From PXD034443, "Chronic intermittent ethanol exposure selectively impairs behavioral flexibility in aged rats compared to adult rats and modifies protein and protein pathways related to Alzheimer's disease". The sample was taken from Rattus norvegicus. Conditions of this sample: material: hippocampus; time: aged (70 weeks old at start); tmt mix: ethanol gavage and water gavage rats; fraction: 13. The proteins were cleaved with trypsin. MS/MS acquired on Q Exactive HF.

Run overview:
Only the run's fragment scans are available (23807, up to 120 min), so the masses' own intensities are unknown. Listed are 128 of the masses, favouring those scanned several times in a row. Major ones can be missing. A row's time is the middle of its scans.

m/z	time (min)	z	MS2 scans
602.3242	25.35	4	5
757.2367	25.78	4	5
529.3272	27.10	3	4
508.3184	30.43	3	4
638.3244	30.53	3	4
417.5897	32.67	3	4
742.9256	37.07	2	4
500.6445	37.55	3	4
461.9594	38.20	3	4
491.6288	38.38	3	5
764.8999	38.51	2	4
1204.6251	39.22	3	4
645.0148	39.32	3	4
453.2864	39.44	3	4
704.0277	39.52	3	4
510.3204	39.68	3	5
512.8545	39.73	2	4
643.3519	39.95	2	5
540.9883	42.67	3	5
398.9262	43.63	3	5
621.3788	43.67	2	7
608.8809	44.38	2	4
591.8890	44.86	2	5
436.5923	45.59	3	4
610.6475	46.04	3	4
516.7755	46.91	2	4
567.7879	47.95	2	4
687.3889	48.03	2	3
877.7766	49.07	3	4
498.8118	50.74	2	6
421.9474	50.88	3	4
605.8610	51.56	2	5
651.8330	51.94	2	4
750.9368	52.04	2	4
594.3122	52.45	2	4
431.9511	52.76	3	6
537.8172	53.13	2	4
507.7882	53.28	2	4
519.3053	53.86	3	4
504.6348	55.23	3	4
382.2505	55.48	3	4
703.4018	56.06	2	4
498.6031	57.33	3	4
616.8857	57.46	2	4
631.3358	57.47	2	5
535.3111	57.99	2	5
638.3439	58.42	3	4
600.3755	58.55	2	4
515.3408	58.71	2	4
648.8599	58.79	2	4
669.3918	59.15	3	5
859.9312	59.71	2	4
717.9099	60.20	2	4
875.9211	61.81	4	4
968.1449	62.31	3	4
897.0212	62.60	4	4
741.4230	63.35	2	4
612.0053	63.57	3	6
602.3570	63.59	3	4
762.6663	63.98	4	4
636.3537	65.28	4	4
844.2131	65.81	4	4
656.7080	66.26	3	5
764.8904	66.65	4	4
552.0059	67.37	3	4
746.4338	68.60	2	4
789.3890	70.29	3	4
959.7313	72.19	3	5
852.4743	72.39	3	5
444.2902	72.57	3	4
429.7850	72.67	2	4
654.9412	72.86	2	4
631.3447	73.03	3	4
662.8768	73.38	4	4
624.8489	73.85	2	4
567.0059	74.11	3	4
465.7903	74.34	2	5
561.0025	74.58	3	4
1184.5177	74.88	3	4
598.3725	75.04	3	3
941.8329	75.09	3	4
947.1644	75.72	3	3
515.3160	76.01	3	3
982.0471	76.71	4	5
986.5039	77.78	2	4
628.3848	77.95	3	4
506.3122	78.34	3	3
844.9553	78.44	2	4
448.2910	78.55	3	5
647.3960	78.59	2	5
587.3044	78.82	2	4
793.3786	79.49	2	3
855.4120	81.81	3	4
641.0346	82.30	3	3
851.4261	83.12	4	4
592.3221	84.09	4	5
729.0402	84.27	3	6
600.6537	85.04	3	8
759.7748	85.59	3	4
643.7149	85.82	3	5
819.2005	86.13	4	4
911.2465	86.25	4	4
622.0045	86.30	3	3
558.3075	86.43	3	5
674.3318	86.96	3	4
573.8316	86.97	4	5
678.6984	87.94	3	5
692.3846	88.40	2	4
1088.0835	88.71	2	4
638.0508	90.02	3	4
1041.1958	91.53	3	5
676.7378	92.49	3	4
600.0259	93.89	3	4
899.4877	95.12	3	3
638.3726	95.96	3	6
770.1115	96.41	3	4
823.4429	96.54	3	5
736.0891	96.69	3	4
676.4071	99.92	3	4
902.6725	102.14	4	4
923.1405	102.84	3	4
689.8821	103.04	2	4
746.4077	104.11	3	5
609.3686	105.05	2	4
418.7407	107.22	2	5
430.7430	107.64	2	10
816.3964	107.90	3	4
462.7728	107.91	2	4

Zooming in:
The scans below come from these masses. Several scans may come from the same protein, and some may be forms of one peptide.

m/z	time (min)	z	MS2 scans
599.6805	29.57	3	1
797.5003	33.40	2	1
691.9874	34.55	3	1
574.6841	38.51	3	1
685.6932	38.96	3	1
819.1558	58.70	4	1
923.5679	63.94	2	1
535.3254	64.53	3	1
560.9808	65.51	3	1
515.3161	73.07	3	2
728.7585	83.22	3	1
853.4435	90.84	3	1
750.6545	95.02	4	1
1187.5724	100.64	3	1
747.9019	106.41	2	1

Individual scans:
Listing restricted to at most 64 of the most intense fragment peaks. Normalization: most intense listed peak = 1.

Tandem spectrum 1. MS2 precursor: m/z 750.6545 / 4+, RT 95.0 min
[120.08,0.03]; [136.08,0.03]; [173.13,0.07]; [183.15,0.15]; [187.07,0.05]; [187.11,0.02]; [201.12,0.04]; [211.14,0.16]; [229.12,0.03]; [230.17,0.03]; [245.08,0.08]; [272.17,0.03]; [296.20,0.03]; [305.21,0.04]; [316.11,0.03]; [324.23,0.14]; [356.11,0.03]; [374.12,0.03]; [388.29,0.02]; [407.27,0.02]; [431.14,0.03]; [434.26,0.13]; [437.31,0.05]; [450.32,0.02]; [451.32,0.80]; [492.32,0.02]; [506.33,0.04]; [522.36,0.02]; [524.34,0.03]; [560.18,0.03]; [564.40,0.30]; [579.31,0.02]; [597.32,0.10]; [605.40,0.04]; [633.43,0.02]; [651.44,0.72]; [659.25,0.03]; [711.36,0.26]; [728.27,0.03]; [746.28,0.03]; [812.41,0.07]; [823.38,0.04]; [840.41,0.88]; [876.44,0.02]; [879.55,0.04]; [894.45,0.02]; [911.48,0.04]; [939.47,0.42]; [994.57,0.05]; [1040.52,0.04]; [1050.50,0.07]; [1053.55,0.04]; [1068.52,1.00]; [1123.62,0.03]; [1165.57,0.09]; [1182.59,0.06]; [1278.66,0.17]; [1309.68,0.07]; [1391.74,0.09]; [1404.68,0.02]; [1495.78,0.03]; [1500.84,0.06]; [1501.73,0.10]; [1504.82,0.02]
Top candidate: (tmtpro)-EYNEVEPIILSVGEEDEVSIK(tmtpro) 99%
Interpreted peaks:
- imm Y, 136.08
- int(LS-28), 173.13
- int(PI-28), 183.15
- int(GE), 187.07
- int(SV), 187.11
- int(LS), 201.12
- int(PI), 211.14
- int(EV), 229.12
- int(ED), 245.08
- tag ion, 305.21
- int(GEE), 316.11
- int(PII), 324.23
- int(EED-18), 356.11
- int(EED), 374.12
- int(GEED), 431.14
- b1, 434.26
- int(PIIL), 437.31
- y1, 451.32
- int(PIILS), 524.34
- y2, 564.40
- b2-18, 579.31
- b2, 597.32
- y3-18, 633.43
- y3, 651.44
- b3, 711.36
- a4, 812.41
- b4-17, 823.38
- b4, 840.41
- y5, 879.55
- a5, 911.48
- b5, 939.47
- y6, 994.57
- a6, 1040.52
- b6-18, 1050.50
- b6, 1068.52
- y7, 1123.62
- b7, 1165.57
- b8, 1278.66
- y9, 1309.68
- b9, 1391.74
- y11, 1495.78
- b10, 1504.82

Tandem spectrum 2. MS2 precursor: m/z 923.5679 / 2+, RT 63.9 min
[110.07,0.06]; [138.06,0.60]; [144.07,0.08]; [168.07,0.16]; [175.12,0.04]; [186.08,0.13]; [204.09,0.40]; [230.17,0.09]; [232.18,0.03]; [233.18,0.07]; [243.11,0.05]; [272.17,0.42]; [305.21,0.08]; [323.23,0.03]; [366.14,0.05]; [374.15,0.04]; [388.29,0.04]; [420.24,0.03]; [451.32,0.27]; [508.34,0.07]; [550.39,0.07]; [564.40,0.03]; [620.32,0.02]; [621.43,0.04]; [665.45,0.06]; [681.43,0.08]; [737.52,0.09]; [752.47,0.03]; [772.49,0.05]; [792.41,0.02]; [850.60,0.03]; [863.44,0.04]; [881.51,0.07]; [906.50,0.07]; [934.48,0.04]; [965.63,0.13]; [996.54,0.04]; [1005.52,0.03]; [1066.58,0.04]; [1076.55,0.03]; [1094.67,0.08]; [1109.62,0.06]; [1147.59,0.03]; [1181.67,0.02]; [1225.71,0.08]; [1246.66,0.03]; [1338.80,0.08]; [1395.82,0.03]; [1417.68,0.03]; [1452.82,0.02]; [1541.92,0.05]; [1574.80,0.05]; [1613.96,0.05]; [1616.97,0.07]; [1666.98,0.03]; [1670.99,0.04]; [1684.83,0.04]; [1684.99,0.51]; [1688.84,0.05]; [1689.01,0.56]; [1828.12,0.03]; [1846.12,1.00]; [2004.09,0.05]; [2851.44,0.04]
Top candidate: (tmtpro)-K(tmtpro)LDEMLGK(tmtpro) 99%
Interpreted peaks:
- tag ion, 305.21
- y1, 451.32
- y2, 508.34
- y3, 621.43
- b1, 737.52
- y4, 752.47
- b2, 850.60
- y5, 881.51
- b3, 965.63
- y6, 996.54
- b4, 1094.67
- y7, 1109.62
- b5, 1225.71
- b6, 1338.80
- b7, 1395.82
- prec, 1846.12

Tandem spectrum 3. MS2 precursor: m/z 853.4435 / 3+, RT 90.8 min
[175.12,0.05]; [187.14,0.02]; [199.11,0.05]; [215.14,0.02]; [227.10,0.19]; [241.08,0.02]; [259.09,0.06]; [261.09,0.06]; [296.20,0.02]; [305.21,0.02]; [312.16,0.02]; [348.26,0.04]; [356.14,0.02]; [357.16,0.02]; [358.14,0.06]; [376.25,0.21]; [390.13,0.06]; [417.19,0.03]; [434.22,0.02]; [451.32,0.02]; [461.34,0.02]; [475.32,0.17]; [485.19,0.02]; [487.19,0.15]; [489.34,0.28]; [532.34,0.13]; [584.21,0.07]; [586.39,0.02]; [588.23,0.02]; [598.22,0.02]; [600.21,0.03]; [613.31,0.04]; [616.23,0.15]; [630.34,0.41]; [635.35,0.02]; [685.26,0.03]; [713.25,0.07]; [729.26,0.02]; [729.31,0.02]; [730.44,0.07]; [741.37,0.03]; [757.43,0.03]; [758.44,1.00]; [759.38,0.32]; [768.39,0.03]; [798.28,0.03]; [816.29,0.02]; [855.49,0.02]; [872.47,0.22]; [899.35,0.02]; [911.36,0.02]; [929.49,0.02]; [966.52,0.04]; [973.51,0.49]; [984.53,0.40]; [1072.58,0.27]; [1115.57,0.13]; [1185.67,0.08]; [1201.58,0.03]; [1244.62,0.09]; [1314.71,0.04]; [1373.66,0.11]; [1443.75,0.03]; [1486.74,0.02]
Top candidate: (tmtpro)-AVGPEPEMEELVTIEPVC(cam)VR 99%
Interpreted peaks:
- y1, 175.12
- int(TI-28), 187.14
- int(PE-28), 199.11
- int(TI), 215.14
- int(PE), 227.10
- int(EE-18), 241.08
- int(EE), 259.09
- int(EM), 261.09
- tag ion, 305.21
- a1, 348.26
- int(EPE), 356.14
- int(PVC(cam)), 357.16
- int(PEM), 358.14
- b1, 376.25
- int(EME), 390.13
- y3-17, 417.19
- y3, 434.22
- b2, 475.32
- int(EPEM), 487.19
- b3, 532.34
- y5-17, 613.31
- int(PEMEE), 616.23
- y5, 630.34
- int(PEMEEL), 729.31
- a5, 730.44
- y6-18, 741.37
- b5, 758.44
- y6, 759.38
- b6, 855.49
- y7, 872.47
- b7-18, 966.52
- y8, 973.51
- b7, 984.53
- y9, 1072.58
- b8, 1115.57
- y10, 1185.67
- b9, 1244.62
- y11, 1314.71
- b10, 1373.66
- y12, 1443.75
- b11, 1486.74

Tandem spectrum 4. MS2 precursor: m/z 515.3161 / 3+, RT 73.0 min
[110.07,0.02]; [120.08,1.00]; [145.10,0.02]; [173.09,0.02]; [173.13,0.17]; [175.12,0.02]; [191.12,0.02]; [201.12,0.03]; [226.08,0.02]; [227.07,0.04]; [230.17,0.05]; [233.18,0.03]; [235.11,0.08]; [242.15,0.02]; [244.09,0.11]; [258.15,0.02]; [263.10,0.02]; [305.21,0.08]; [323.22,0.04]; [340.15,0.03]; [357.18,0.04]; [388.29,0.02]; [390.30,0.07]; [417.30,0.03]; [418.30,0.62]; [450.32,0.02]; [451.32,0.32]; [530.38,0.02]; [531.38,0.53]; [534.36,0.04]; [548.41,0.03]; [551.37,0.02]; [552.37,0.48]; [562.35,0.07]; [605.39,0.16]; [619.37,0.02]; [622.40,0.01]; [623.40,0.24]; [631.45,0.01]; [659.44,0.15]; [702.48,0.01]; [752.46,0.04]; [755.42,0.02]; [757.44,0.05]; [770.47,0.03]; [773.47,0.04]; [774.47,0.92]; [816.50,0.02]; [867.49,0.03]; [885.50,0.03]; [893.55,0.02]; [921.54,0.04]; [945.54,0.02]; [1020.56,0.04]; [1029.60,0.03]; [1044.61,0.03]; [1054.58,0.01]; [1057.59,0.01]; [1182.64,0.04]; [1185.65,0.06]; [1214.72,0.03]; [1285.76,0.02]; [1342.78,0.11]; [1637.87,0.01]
Top candidate: (tmtpro)-LIQDFATK(tmtpro) 99%
Interpreted peaks:
- imm F, 120.08
- int(AT-28), 145.10
- int(AT), 173.09
- int(DF-28), 235.11
- int(IQ), 242.15
- int(QD), 244.09
- int(DF), 263.10
- tag ion, 305.21
- int(IQD), 357.18
- a1, 390.30
- b1, 418.30
- y1, 451.32
- b2, 531.38
- y2-18, 534.36
- y2, 552.37
- y3-18, 605.39
- y3, 623.40
- a3, 631.45
- b3, 659.44
- y4-18, 752.46
- b4-17, 757.44
- y4, 770.47
- b4, 774.47
- y5-18, 867.49
- y5, 885.50
- a5, 893.55
- b5, 921.54

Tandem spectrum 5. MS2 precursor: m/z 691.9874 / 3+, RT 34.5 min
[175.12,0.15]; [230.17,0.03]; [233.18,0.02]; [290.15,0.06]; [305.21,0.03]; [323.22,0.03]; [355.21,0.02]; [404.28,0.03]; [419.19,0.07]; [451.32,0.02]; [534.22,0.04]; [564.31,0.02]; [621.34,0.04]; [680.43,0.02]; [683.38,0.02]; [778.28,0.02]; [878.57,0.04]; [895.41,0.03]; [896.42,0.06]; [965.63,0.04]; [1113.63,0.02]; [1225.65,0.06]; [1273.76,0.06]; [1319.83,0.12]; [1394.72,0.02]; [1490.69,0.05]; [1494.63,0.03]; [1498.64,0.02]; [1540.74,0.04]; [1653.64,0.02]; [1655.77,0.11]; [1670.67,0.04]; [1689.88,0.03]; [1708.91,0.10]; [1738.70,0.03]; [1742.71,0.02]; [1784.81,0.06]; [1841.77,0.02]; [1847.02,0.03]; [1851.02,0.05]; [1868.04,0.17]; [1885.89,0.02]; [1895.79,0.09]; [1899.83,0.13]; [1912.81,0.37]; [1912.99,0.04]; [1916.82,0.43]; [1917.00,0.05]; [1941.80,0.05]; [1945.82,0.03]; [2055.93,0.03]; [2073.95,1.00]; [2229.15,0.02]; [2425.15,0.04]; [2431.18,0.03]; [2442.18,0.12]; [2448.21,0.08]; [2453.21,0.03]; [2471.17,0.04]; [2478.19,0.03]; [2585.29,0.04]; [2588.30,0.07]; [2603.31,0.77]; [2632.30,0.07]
Top candidate: (tmtpro)-VC(cam)GPTSSFREDDEDR 99%
Interpreted peaks:
- y1, 175.12
- y2, 290.15
- tag ion, 305.21
- b1, 404.28
- y3, 419.19
- y4, 534.22
- b2, 564.31
- b3, 621.34
- y6, 778.28
- b11, 1540.74
- y14-17, 1653.64
- b12, 1655.77
- y14, 1670.67
- b13, 1784.81
- b14, 1899.83
- prec, 2073.95

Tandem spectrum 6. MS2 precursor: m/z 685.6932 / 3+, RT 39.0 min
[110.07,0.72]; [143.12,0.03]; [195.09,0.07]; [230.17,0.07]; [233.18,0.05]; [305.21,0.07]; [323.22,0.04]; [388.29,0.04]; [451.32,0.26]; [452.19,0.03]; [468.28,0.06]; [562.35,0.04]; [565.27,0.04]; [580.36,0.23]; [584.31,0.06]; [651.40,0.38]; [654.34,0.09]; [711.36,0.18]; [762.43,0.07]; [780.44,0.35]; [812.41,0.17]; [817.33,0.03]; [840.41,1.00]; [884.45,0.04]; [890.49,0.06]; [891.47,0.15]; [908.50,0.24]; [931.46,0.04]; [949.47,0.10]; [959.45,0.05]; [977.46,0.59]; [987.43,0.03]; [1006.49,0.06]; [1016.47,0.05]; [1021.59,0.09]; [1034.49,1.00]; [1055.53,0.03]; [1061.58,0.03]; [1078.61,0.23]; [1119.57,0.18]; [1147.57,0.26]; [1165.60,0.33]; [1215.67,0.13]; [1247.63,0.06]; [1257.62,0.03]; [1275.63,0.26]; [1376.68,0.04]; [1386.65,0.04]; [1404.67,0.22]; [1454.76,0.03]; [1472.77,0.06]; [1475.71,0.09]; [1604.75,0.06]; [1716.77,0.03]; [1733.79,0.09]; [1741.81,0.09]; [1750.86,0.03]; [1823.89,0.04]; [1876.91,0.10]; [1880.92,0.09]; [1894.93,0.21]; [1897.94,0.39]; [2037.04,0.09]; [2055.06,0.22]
Top candidate: (tmtpro)-YDAGEHGLQEAEK(tmtpro) 99%
Interpreted peaks:
- imm H, 110.07
- int(HG), 195.09
- tag ion, 305.21
- y1, 451.32
- b1, 468.28
- y2-18, 562.35
- y2, 580.36
- y3, 651.40
- b3, 654.34
- b4, 711.36
- y4-18, 762.43
- y4, 780.44
- a5, 812.41
- b5, 840.41
- y5-18, 890.49
- y5-17, 891.47
- y5, 908.50
- a6, 949.47
- b6-18, 959.45
- b6, 977.46
- a7, 1006.49
- b7-18, 1016.47
- y6, 1021.59
- b7, 1034.49
- y7-17, 1061.58
- y7, 1078.61
- a8, 1119.57
- b8, 1147.57
- y8, 1215.67
- a9, 1247.63
- b9-18, 1257.62
- b9, 1275.63
- a10, 1376.68
- b10-18, 1386.65
- b10, 1404.67
- y11-18, 1454.76
- y11, 1472.77
- b11, 1475.71
- b12, 1604.75
- prec, 2055.06

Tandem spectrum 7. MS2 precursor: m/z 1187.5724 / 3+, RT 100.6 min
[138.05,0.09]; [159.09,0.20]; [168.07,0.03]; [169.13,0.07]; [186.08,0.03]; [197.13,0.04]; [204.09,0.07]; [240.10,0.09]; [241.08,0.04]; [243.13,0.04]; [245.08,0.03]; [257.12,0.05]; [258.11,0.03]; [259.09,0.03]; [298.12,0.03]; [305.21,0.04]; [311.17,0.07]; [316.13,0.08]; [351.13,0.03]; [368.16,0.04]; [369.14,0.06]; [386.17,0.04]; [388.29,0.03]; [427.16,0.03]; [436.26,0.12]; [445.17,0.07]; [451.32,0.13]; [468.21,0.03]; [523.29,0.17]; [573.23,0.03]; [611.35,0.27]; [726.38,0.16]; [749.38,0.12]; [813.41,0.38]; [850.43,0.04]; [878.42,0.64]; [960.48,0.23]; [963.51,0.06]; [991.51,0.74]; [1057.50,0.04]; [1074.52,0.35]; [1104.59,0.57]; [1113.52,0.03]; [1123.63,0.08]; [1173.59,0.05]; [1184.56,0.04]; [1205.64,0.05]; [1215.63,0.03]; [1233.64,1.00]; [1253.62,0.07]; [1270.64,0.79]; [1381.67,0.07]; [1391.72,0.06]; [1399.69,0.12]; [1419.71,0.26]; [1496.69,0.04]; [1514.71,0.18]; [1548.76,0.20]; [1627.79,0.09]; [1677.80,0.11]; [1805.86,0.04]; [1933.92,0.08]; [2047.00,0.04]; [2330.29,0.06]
Top candidate: (tmtpro)-MSPEEILEWEEQQLDEPVNFSDC(cam)K(tmtpro) 99%
Interpreted peaks:
- imm W, 159.09
- int(PV-28), 169.13
- int(PV), 197.13
- int(EQ-18), 240.10
- int(EE-18), 241.08
- int(EI), 243.13
- int(DE), 245.08
- int(QQ), 257.12
- int(EQ), 258.11
- int(EE), 259.09
- int(EW-18), 298.12
- tag ion, 305.21
- int(PVN), 311.17
- int(EW), 316.13
- int(EQQ-18), 368.16
- int(EQQ), 386.17
- int(EWE-18), 427.16
- b1, 436.26
- int(EWE), 445.17
- y1, 451.32
- b2, 523.29
- int(WEEQ), 573.23
- y2, 611.35
- y3, 726.38
- b4, 749.38
- y4, 813.41
- a5, 850.43
- b5, 878.42
- y5, 960.48
- a6, 963.51
- b6, 991.51
- y6-17, 1057.50
- y6, 1074.52
- b7, 1104.59
- y7, 1173.59
- a8, 1205.64
- b8-18, 1215.63
- b8, 1233.64
- y8-17, 1253.62
- y8, 1270.64
- y9-18, 1381.67
- a9, 1391.72
- y9, 1399.69
- b9, 1419.71
- y10-18, 1496.69
- y10, 1514.71
- b10, 1548.76
- y11, 1627.79
- b11, 1677.80
- b12, 1805.86
- b13, 1933.92
- b14, 2047.00

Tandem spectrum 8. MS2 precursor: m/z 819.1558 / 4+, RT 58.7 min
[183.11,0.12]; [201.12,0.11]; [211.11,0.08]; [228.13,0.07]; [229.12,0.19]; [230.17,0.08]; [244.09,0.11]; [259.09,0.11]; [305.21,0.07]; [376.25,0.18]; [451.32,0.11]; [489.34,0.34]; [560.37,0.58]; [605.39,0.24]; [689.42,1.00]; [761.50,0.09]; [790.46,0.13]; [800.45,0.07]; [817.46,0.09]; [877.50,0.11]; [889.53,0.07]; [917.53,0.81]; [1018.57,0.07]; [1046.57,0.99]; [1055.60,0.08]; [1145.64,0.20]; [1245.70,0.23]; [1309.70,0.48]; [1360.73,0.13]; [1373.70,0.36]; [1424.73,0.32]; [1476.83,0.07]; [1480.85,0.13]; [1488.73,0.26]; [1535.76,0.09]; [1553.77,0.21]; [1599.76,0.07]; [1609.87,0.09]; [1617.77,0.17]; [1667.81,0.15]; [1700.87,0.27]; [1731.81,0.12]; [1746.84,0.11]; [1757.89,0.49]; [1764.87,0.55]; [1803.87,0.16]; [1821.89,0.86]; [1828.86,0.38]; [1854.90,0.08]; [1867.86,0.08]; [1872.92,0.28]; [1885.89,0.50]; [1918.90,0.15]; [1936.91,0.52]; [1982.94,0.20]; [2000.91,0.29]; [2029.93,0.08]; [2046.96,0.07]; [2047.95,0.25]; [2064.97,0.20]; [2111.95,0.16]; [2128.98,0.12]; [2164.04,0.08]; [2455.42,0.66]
Top candidate: (tmtpro)-ALAEEVEVQDGPNEDGNM(ox)FM(ox)RPGK(tmtpro) 99%
Interpreted peaks:
- int(EV-28), 201.12
- int(EV-18), 211.11
- int(VQ), 228.13
- int(EV), 229.12
- int(QD), 244.09
- int(EE), 259.09
- tag ion, 305.21
- b1, 376.25
- y1, 451.32
- b2, 489.34
- b3, 560.37
- y3, 605.39
- b4, 689.42
- y4, 761.50
- b5-18, 800.45
- a6, 889.53
- b6, 917.53
- a7, 1018.57
- b7, 1046.57
- y6, 1055.60
- b8, 1145.64
- y9-64, 1309.70
- y9, 1373.70
- y10-64, 1424.73
- y10, 1488.73
- y11-64, 1553.77
- y11-18, 1599.76
- y11, 1617.77
- y12-64, 1667.81
- y12, 1731.81
- y13-64, 1764.87
- y14-64, 1821.89
- y13, 1828.86
- y14-18, 1867.86
- y14, 1885.89
- y15-64, 1936.91
- y15, 2000.91
- y16-64, 2064.97
- y16-17, 2111.95
- y16, 2128.98
- y17-64, 2164.04

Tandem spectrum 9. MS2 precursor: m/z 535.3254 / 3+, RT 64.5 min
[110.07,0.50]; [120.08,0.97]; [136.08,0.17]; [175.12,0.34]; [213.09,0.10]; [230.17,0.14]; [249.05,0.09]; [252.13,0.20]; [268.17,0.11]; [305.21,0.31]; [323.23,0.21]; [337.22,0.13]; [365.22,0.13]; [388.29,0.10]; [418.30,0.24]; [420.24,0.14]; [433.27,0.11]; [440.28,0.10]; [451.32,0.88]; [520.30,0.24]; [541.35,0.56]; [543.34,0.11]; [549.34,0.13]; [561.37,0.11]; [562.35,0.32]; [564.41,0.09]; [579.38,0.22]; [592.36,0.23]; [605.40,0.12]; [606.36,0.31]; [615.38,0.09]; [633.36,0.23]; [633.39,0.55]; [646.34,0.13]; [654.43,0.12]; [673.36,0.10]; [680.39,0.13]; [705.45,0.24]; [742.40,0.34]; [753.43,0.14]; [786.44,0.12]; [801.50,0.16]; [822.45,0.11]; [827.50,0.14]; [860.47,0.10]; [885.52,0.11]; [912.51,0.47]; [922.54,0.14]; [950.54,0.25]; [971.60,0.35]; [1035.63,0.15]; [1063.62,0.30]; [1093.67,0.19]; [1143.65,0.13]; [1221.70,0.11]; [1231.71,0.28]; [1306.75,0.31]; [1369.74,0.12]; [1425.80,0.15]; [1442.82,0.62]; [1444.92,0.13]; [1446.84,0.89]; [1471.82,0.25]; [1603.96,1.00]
Top candidate: (tmtpro)-RGDGLFLPAVVR 99%
Interpreted peaks:
- imm F, 120.08
- y1, 175.12
- int(PAV), 268.17
- tag ion, 305.21
- y5, 541.35
- b3, 633.36
- y6, 654.43
- b4-17, 673.36
- b5-17, 786.44
- y7, 801.50
- a6, 922.54
- b6, 950.54
- y9, 971.60
- a7, 1035.63
- b7, 1063.62
- y11, 1143.65
- b9, 1231.71
- prec, 1603.96

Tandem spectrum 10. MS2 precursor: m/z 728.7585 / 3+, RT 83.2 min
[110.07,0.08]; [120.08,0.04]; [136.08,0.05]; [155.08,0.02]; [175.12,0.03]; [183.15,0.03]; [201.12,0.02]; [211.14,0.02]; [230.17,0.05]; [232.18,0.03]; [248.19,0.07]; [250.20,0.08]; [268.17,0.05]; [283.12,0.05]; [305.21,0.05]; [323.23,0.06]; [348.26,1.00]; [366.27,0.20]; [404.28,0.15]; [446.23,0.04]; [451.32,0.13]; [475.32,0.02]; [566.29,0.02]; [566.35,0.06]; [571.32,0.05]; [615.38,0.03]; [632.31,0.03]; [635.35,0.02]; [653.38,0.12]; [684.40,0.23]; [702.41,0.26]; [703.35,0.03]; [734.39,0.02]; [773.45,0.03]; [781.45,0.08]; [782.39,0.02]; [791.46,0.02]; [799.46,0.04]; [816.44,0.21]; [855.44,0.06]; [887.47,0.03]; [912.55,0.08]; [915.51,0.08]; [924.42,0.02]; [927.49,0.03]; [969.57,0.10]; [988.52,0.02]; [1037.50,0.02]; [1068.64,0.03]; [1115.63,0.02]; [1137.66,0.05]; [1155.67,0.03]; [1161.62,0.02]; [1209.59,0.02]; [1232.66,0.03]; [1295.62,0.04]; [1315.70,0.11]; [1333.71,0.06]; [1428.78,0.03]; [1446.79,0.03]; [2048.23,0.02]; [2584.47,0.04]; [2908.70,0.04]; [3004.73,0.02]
Top candidate: (tmtpro)-VPGGSPLGVSLVYSDK(tmtpro) with an M+1 precursor 99%
Interpreted peaks:
- imm Y, 136.08
- int(PLG), 268.17
- tag ion, 305.21
- b1, 404.28
- y1, 451.32
- y2, 566.35
- b4, 615.38
- y3, 653.38
- b5-18, 684.40
- b5, 702.41
- b6-18, 781.45
- b6, 799.46
- y4, 816.44
- b7, 912.55
- y5, 915.51
- b8, 969.57
- b9, 1068.64
- y7, 1115.63
- b10-18, 1137.66
- b10, 1155.67

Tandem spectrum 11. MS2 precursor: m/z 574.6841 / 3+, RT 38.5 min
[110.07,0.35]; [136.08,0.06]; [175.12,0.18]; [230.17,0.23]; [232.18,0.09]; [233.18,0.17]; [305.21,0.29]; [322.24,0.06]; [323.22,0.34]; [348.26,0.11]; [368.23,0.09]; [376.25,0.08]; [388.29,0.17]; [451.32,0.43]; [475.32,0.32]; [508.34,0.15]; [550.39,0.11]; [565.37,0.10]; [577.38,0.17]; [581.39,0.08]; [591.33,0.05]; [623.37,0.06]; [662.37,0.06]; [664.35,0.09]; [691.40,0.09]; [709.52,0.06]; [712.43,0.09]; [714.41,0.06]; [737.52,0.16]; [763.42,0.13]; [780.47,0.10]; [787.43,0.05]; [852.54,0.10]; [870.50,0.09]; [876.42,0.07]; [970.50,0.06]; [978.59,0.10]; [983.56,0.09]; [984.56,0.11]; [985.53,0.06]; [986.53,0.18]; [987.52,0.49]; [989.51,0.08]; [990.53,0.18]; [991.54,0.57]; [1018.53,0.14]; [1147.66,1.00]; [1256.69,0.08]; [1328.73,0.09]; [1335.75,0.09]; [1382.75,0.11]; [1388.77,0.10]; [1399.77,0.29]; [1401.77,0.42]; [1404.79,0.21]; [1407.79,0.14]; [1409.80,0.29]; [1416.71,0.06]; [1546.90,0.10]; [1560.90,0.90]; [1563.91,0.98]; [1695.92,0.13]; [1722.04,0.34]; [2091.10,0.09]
Top candidate: (tmtpro)-K(tmtpro)DSAFGGK(tmtpro) 90%
Interpreted peaks:
- tag ion, 305.21
- y1, 451.32
- y2, 508.34
- y3, 565.37
- a1, 709.52
- y4, 712.43
- b1, 737.52
- b2, 852.54
- y6, 870.50
- y7, 985.53
- prec, 1722.04

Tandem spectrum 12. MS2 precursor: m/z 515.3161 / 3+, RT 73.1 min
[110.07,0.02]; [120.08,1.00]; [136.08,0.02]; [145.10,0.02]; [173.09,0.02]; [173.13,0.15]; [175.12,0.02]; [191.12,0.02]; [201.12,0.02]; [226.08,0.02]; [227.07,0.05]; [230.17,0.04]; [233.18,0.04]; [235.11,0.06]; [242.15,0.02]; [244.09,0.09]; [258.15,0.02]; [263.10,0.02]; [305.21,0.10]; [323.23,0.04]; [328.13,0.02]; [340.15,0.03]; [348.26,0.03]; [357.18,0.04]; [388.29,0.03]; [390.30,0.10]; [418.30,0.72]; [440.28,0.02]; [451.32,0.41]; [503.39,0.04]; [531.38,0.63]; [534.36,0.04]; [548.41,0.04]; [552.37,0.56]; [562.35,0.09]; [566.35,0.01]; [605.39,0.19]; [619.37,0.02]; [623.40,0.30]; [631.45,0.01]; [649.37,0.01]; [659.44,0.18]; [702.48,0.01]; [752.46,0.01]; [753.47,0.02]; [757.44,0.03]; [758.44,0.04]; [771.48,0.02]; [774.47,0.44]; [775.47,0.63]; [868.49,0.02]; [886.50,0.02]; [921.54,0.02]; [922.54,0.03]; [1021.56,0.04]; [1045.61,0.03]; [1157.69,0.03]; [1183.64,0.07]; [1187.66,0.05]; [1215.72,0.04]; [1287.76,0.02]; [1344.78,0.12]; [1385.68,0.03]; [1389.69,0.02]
Same precursor as scan 4 and at about the same time. Shared peaks include that scan's b1, b2, b3, b4, b5, y1, y2 and y3.
Top candidate: (tmtpro)-LIQDFATK(tmtpro) 99%
Interpreted peaks:
- imm F, 120.08
- int(AT-28), 145.10
- int(AT), 173.09
- int(DF-28), 235.11
- int(IQ), 242.15
- int(QD), 244.09
- int(DF), 263.10
- tag ion, 305.21
- int(IQD), 357.18
- a1, 390.30
- b1, 418.30
- y1, 451.32
- a2, 503.39
- b2, 531.38
- y2-18, 534.36
- y2, 552.37
- y3-18, 605.39
- y3, 623.40
- a3, 631.45
- b3, 659.44
- y4-18, 752.46
- b4-17, 757.44
- b4, 774.47
- b5, 921.54

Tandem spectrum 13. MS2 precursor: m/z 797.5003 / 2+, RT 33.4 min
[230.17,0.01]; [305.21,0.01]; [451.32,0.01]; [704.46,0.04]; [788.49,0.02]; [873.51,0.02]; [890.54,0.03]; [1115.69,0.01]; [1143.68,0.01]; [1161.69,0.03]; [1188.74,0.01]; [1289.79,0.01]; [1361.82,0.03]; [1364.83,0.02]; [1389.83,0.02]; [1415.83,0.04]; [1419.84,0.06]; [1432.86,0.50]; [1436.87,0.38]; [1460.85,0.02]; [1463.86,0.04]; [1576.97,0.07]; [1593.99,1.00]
Top candidate: (tmtpro)-TQSLRPGVK(tmtpro) 75%; or another sequence or form 25%
Interpreted peaks:
- tag ion, 305.21
- y1, 451.32
- y4, 704.46
- prec-18^2+, 788.49
- b5-17, 873.51
- b5, 890.54
- a8, 1115.69
- b8, 1143.68
- y8, 1188.74
- prec, 1593.99

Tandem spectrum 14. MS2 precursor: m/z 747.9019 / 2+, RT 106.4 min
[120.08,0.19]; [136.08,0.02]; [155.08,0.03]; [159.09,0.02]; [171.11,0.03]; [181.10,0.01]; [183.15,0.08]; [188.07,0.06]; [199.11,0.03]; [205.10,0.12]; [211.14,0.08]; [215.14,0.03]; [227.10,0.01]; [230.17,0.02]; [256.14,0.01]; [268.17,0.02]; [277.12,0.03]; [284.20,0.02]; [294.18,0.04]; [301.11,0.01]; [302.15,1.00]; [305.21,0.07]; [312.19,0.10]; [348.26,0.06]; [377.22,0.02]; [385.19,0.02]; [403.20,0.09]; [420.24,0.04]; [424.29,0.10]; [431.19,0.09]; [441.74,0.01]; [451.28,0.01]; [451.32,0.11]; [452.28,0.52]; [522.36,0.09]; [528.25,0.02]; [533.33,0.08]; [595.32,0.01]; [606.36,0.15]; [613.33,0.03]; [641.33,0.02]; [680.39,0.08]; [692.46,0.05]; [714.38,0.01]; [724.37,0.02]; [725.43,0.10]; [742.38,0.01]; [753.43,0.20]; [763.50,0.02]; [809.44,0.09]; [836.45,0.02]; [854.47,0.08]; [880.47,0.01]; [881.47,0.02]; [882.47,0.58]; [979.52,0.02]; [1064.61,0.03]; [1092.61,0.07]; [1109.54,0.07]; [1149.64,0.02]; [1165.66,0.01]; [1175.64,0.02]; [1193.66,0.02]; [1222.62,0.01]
Top candidate: (tmtpro)-FPGFEPLTPW 99%
Interpreted peaks:
- imm F, 120.08
- int(PG), 155.08
- imm W, 159.09
- int(TP-28), 171.11
- int(TP-18), 181.10
- int(PL-28), 183.15
- int(TP), 199.11
- y1, 205.10
- int(PL), 211.14
- int(LT), 215.14
- int(EP), 227.10
- int(FE), 277.12
- int(PLT-18), 294.18
- y2, 302.15
- tag ion, 305.21
- int(PLT), 312.19
- y3-18, 385.19
- y3, 403.20
- a1, 424.29
- int(PGFE), 431.19
- b1, 452.28
- int(PGFEP), 528.25
- y5-18, 595.32
- b3, 606.36
- y5, 613.33
- int(PGFEPL), 641.33
- y6-18, 724.37
- a4, 725.43
- y6, 742.38
- b4, 753.43
- a5, 854.47
- b5, 882.47
- b6, 979.52
- a7, 1064.61
- b7, 1092.61
- a8, 1165.66
- b8-18, 1175.64
- b8, 1193.66

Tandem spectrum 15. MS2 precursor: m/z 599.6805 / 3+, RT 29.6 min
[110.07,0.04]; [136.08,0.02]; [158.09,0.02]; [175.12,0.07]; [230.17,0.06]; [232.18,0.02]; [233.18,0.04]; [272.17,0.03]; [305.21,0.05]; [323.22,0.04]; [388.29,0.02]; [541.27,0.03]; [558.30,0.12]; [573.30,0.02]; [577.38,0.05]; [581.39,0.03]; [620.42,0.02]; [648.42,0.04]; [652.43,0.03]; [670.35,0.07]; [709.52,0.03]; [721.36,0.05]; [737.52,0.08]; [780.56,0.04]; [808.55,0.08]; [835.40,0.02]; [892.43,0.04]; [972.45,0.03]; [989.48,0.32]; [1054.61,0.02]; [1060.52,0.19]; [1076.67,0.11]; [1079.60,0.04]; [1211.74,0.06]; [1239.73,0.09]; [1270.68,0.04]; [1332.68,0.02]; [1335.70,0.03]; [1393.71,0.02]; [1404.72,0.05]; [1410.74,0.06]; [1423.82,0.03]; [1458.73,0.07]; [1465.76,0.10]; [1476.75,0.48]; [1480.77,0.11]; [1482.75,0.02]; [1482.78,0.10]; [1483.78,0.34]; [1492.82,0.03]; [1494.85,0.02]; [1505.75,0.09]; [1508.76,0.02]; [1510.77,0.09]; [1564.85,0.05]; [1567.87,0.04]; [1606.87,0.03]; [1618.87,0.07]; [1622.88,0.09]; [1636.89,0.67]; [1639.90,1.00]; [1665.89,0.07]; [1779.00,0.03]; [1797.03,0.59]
Top candidate: (tmtpro)-K(tmtpro)APGNYPSAAGR 99%
Interpreted peaks:
- imm Y, 136.08
- y1-17, 158.09
- y1, 175.12
- tag ion, 305.21
- y6-17, 541.27
- y6, 558.30
- a1, 709.52
- y7, 721.36
- b1, 737.52
- a2, 780.56
- b2, 808.55
- y8, 835.40
- y9, 892.43
- y10-17, 972.45
- y10, 989.48
- y11, 1060.52
- b5, 1076.67
- a6, 1211.74
- b6, 1239.73
- b8, 1423.82
- b9, 1494.85
- prec, 1797.03

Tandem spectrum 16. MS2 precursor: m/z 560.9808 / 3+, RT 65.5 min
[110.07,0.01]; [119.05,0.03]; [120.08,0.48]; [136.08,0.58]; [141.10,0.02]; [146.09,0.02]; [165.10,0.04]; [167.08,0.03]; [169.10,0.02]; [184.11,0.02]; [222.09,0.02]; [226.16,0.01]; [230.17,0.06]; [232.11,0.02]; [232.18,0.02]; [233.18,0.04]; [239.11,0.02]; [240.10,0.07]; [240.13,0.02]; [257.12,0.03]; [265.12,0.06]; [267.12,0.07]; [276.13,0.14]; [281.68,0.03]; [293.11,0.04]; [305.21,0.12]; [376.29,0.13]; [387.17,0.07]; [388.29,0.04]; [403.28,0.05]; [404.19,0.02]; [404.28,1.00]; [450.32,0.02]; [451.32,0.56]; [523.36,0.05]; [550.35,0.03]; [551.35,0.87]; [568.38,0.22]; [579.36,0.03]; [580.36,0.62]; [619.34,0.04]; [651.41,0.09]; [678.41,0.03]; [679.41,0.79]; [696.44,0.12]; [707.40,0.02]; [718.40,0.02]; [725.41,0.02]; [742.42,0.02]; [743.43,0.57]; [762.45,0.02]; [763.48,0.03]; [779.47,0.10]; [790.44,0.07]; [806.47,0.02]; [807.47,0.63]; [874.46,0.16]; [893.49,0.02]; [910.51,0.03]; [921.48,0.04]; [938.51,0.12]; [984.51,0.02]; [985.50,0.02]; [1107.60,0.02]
Top candidate: (tmtpro)-VFQQMYEK(tmtpro) 99%
Interpreted peaks:
- imm F, 120.08
- imm Y, 136.08
- y1^2+, 226.16
- int(QQ), 257.12
- int(YE-28), 265.12
- int(FQ), 276.13
- y2-18^2+, 281.68
- int(YE), 293.11
- tag ion, 305.21
- a1, 376.29
- int(FQQ), 404.19
- b1, 404.28
- y1, 451.32
- a2, 523.36
- b2, 551.35
- y2, 580.36
- a3, 651.41
- b3, 679.41
- y3-18, 725.41
- y3, 743.43
- a4, 779.47
- b4-17, 790.44
- b4, 807.47
- y4, 874.46
- a5, 910.51
- b5-17, 921.48
- b5, 938.51
- y5-18, 984.51
- y5-17, 985.50

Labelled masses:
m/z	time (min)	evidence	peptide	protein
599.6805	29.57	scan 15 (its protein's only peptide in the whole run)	(tmtpro)-K(tmtpro)APGNYPSAAGR	Tprn (rests on one peptide)
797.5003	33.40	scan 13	(tmtpro)-TQSLRPGVK(tmtpro) (uncertain)	Vdac3, if the peptide is right
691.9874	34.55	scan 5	(tmtpro)-VC(cam)GPTSSFREDDEDR	Ddhd1
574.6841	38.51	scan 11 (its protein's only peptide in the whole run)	(tmtpro)-K(tmtpro)DSAFGGK(tmtpro)	Ncor1 (rests on one peptide)
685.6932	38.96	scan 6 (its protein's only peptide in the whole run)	(tmtpro)-YDAGEHGLQEAEK(tmtpro)	Usp7 (rests on one peptide)
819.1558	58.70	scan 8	(tmtpro)-ALAEEVEVQDGPNEDGNM(ox)FM(ox)RPGK(tmtpro)	Cyc1
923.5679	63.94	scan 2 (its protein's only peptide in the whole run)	(tmtpro)-K(tmtpro)LDEMLGK(tmtpro)	Smim12 (rests on one peptide)
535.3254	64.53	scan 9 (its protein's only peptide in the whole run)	(tmtpro)-RGDGLFLPAVVR	Cic (rests on one peptide)
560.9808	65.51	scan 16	(tmtpro)-VFQQMYEK(tmtpro)	Iars2
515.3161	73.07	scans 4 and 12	(tmtpro)-LIQDFATK(tmtpro)	Iars2
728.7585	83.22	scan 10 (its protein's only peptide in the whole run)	(tmtpro)-VPGGSPLGVSLVYSDK(tmtpro) with an M+1 precursor	Cic (rests on one peptide)
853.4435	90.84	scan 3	(tmtpro)-AVGPEPEMEELVTIEPVC(cam)VR	Ddhd1
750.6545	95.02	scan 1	(tmtpro)-EYNEVEPIILSVGEEDEVSIK(tmtpro)	Gfus
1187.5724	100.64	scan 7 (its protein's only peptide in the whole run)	(tmtpro)-MSPEEILEWEEQQLDEPVNFSDC(cam)K(tmtpro)	Clcn2 (rests on one peptide)
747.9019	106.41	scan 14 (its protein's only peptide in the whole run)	(tmtpro)-FPGFEPLTPW	Ilf2 (rests on one peptide)

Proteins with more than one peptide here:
- Scans 3 and 5: 2 peptides of DDHD domain containing 1 (Ddhd1, A0A8I5ZSB2). These scans cover residues 202-216 and 224-243 of its 917 residues.
- Scans 4, 12 and 16: 2 peptides of Isoleucine--tRNA ligase, mitochondrial (Iars2, A0A0G2K261). These scans cover residues 226-233 and 762-769 of its 986 residues.
- Scans 9 and 10: 2 peptides of Protein capicua homolog (Cic, A0A8I6APH0). These scans cover residues 208-219 and 1620-1635 of its 2513 residues.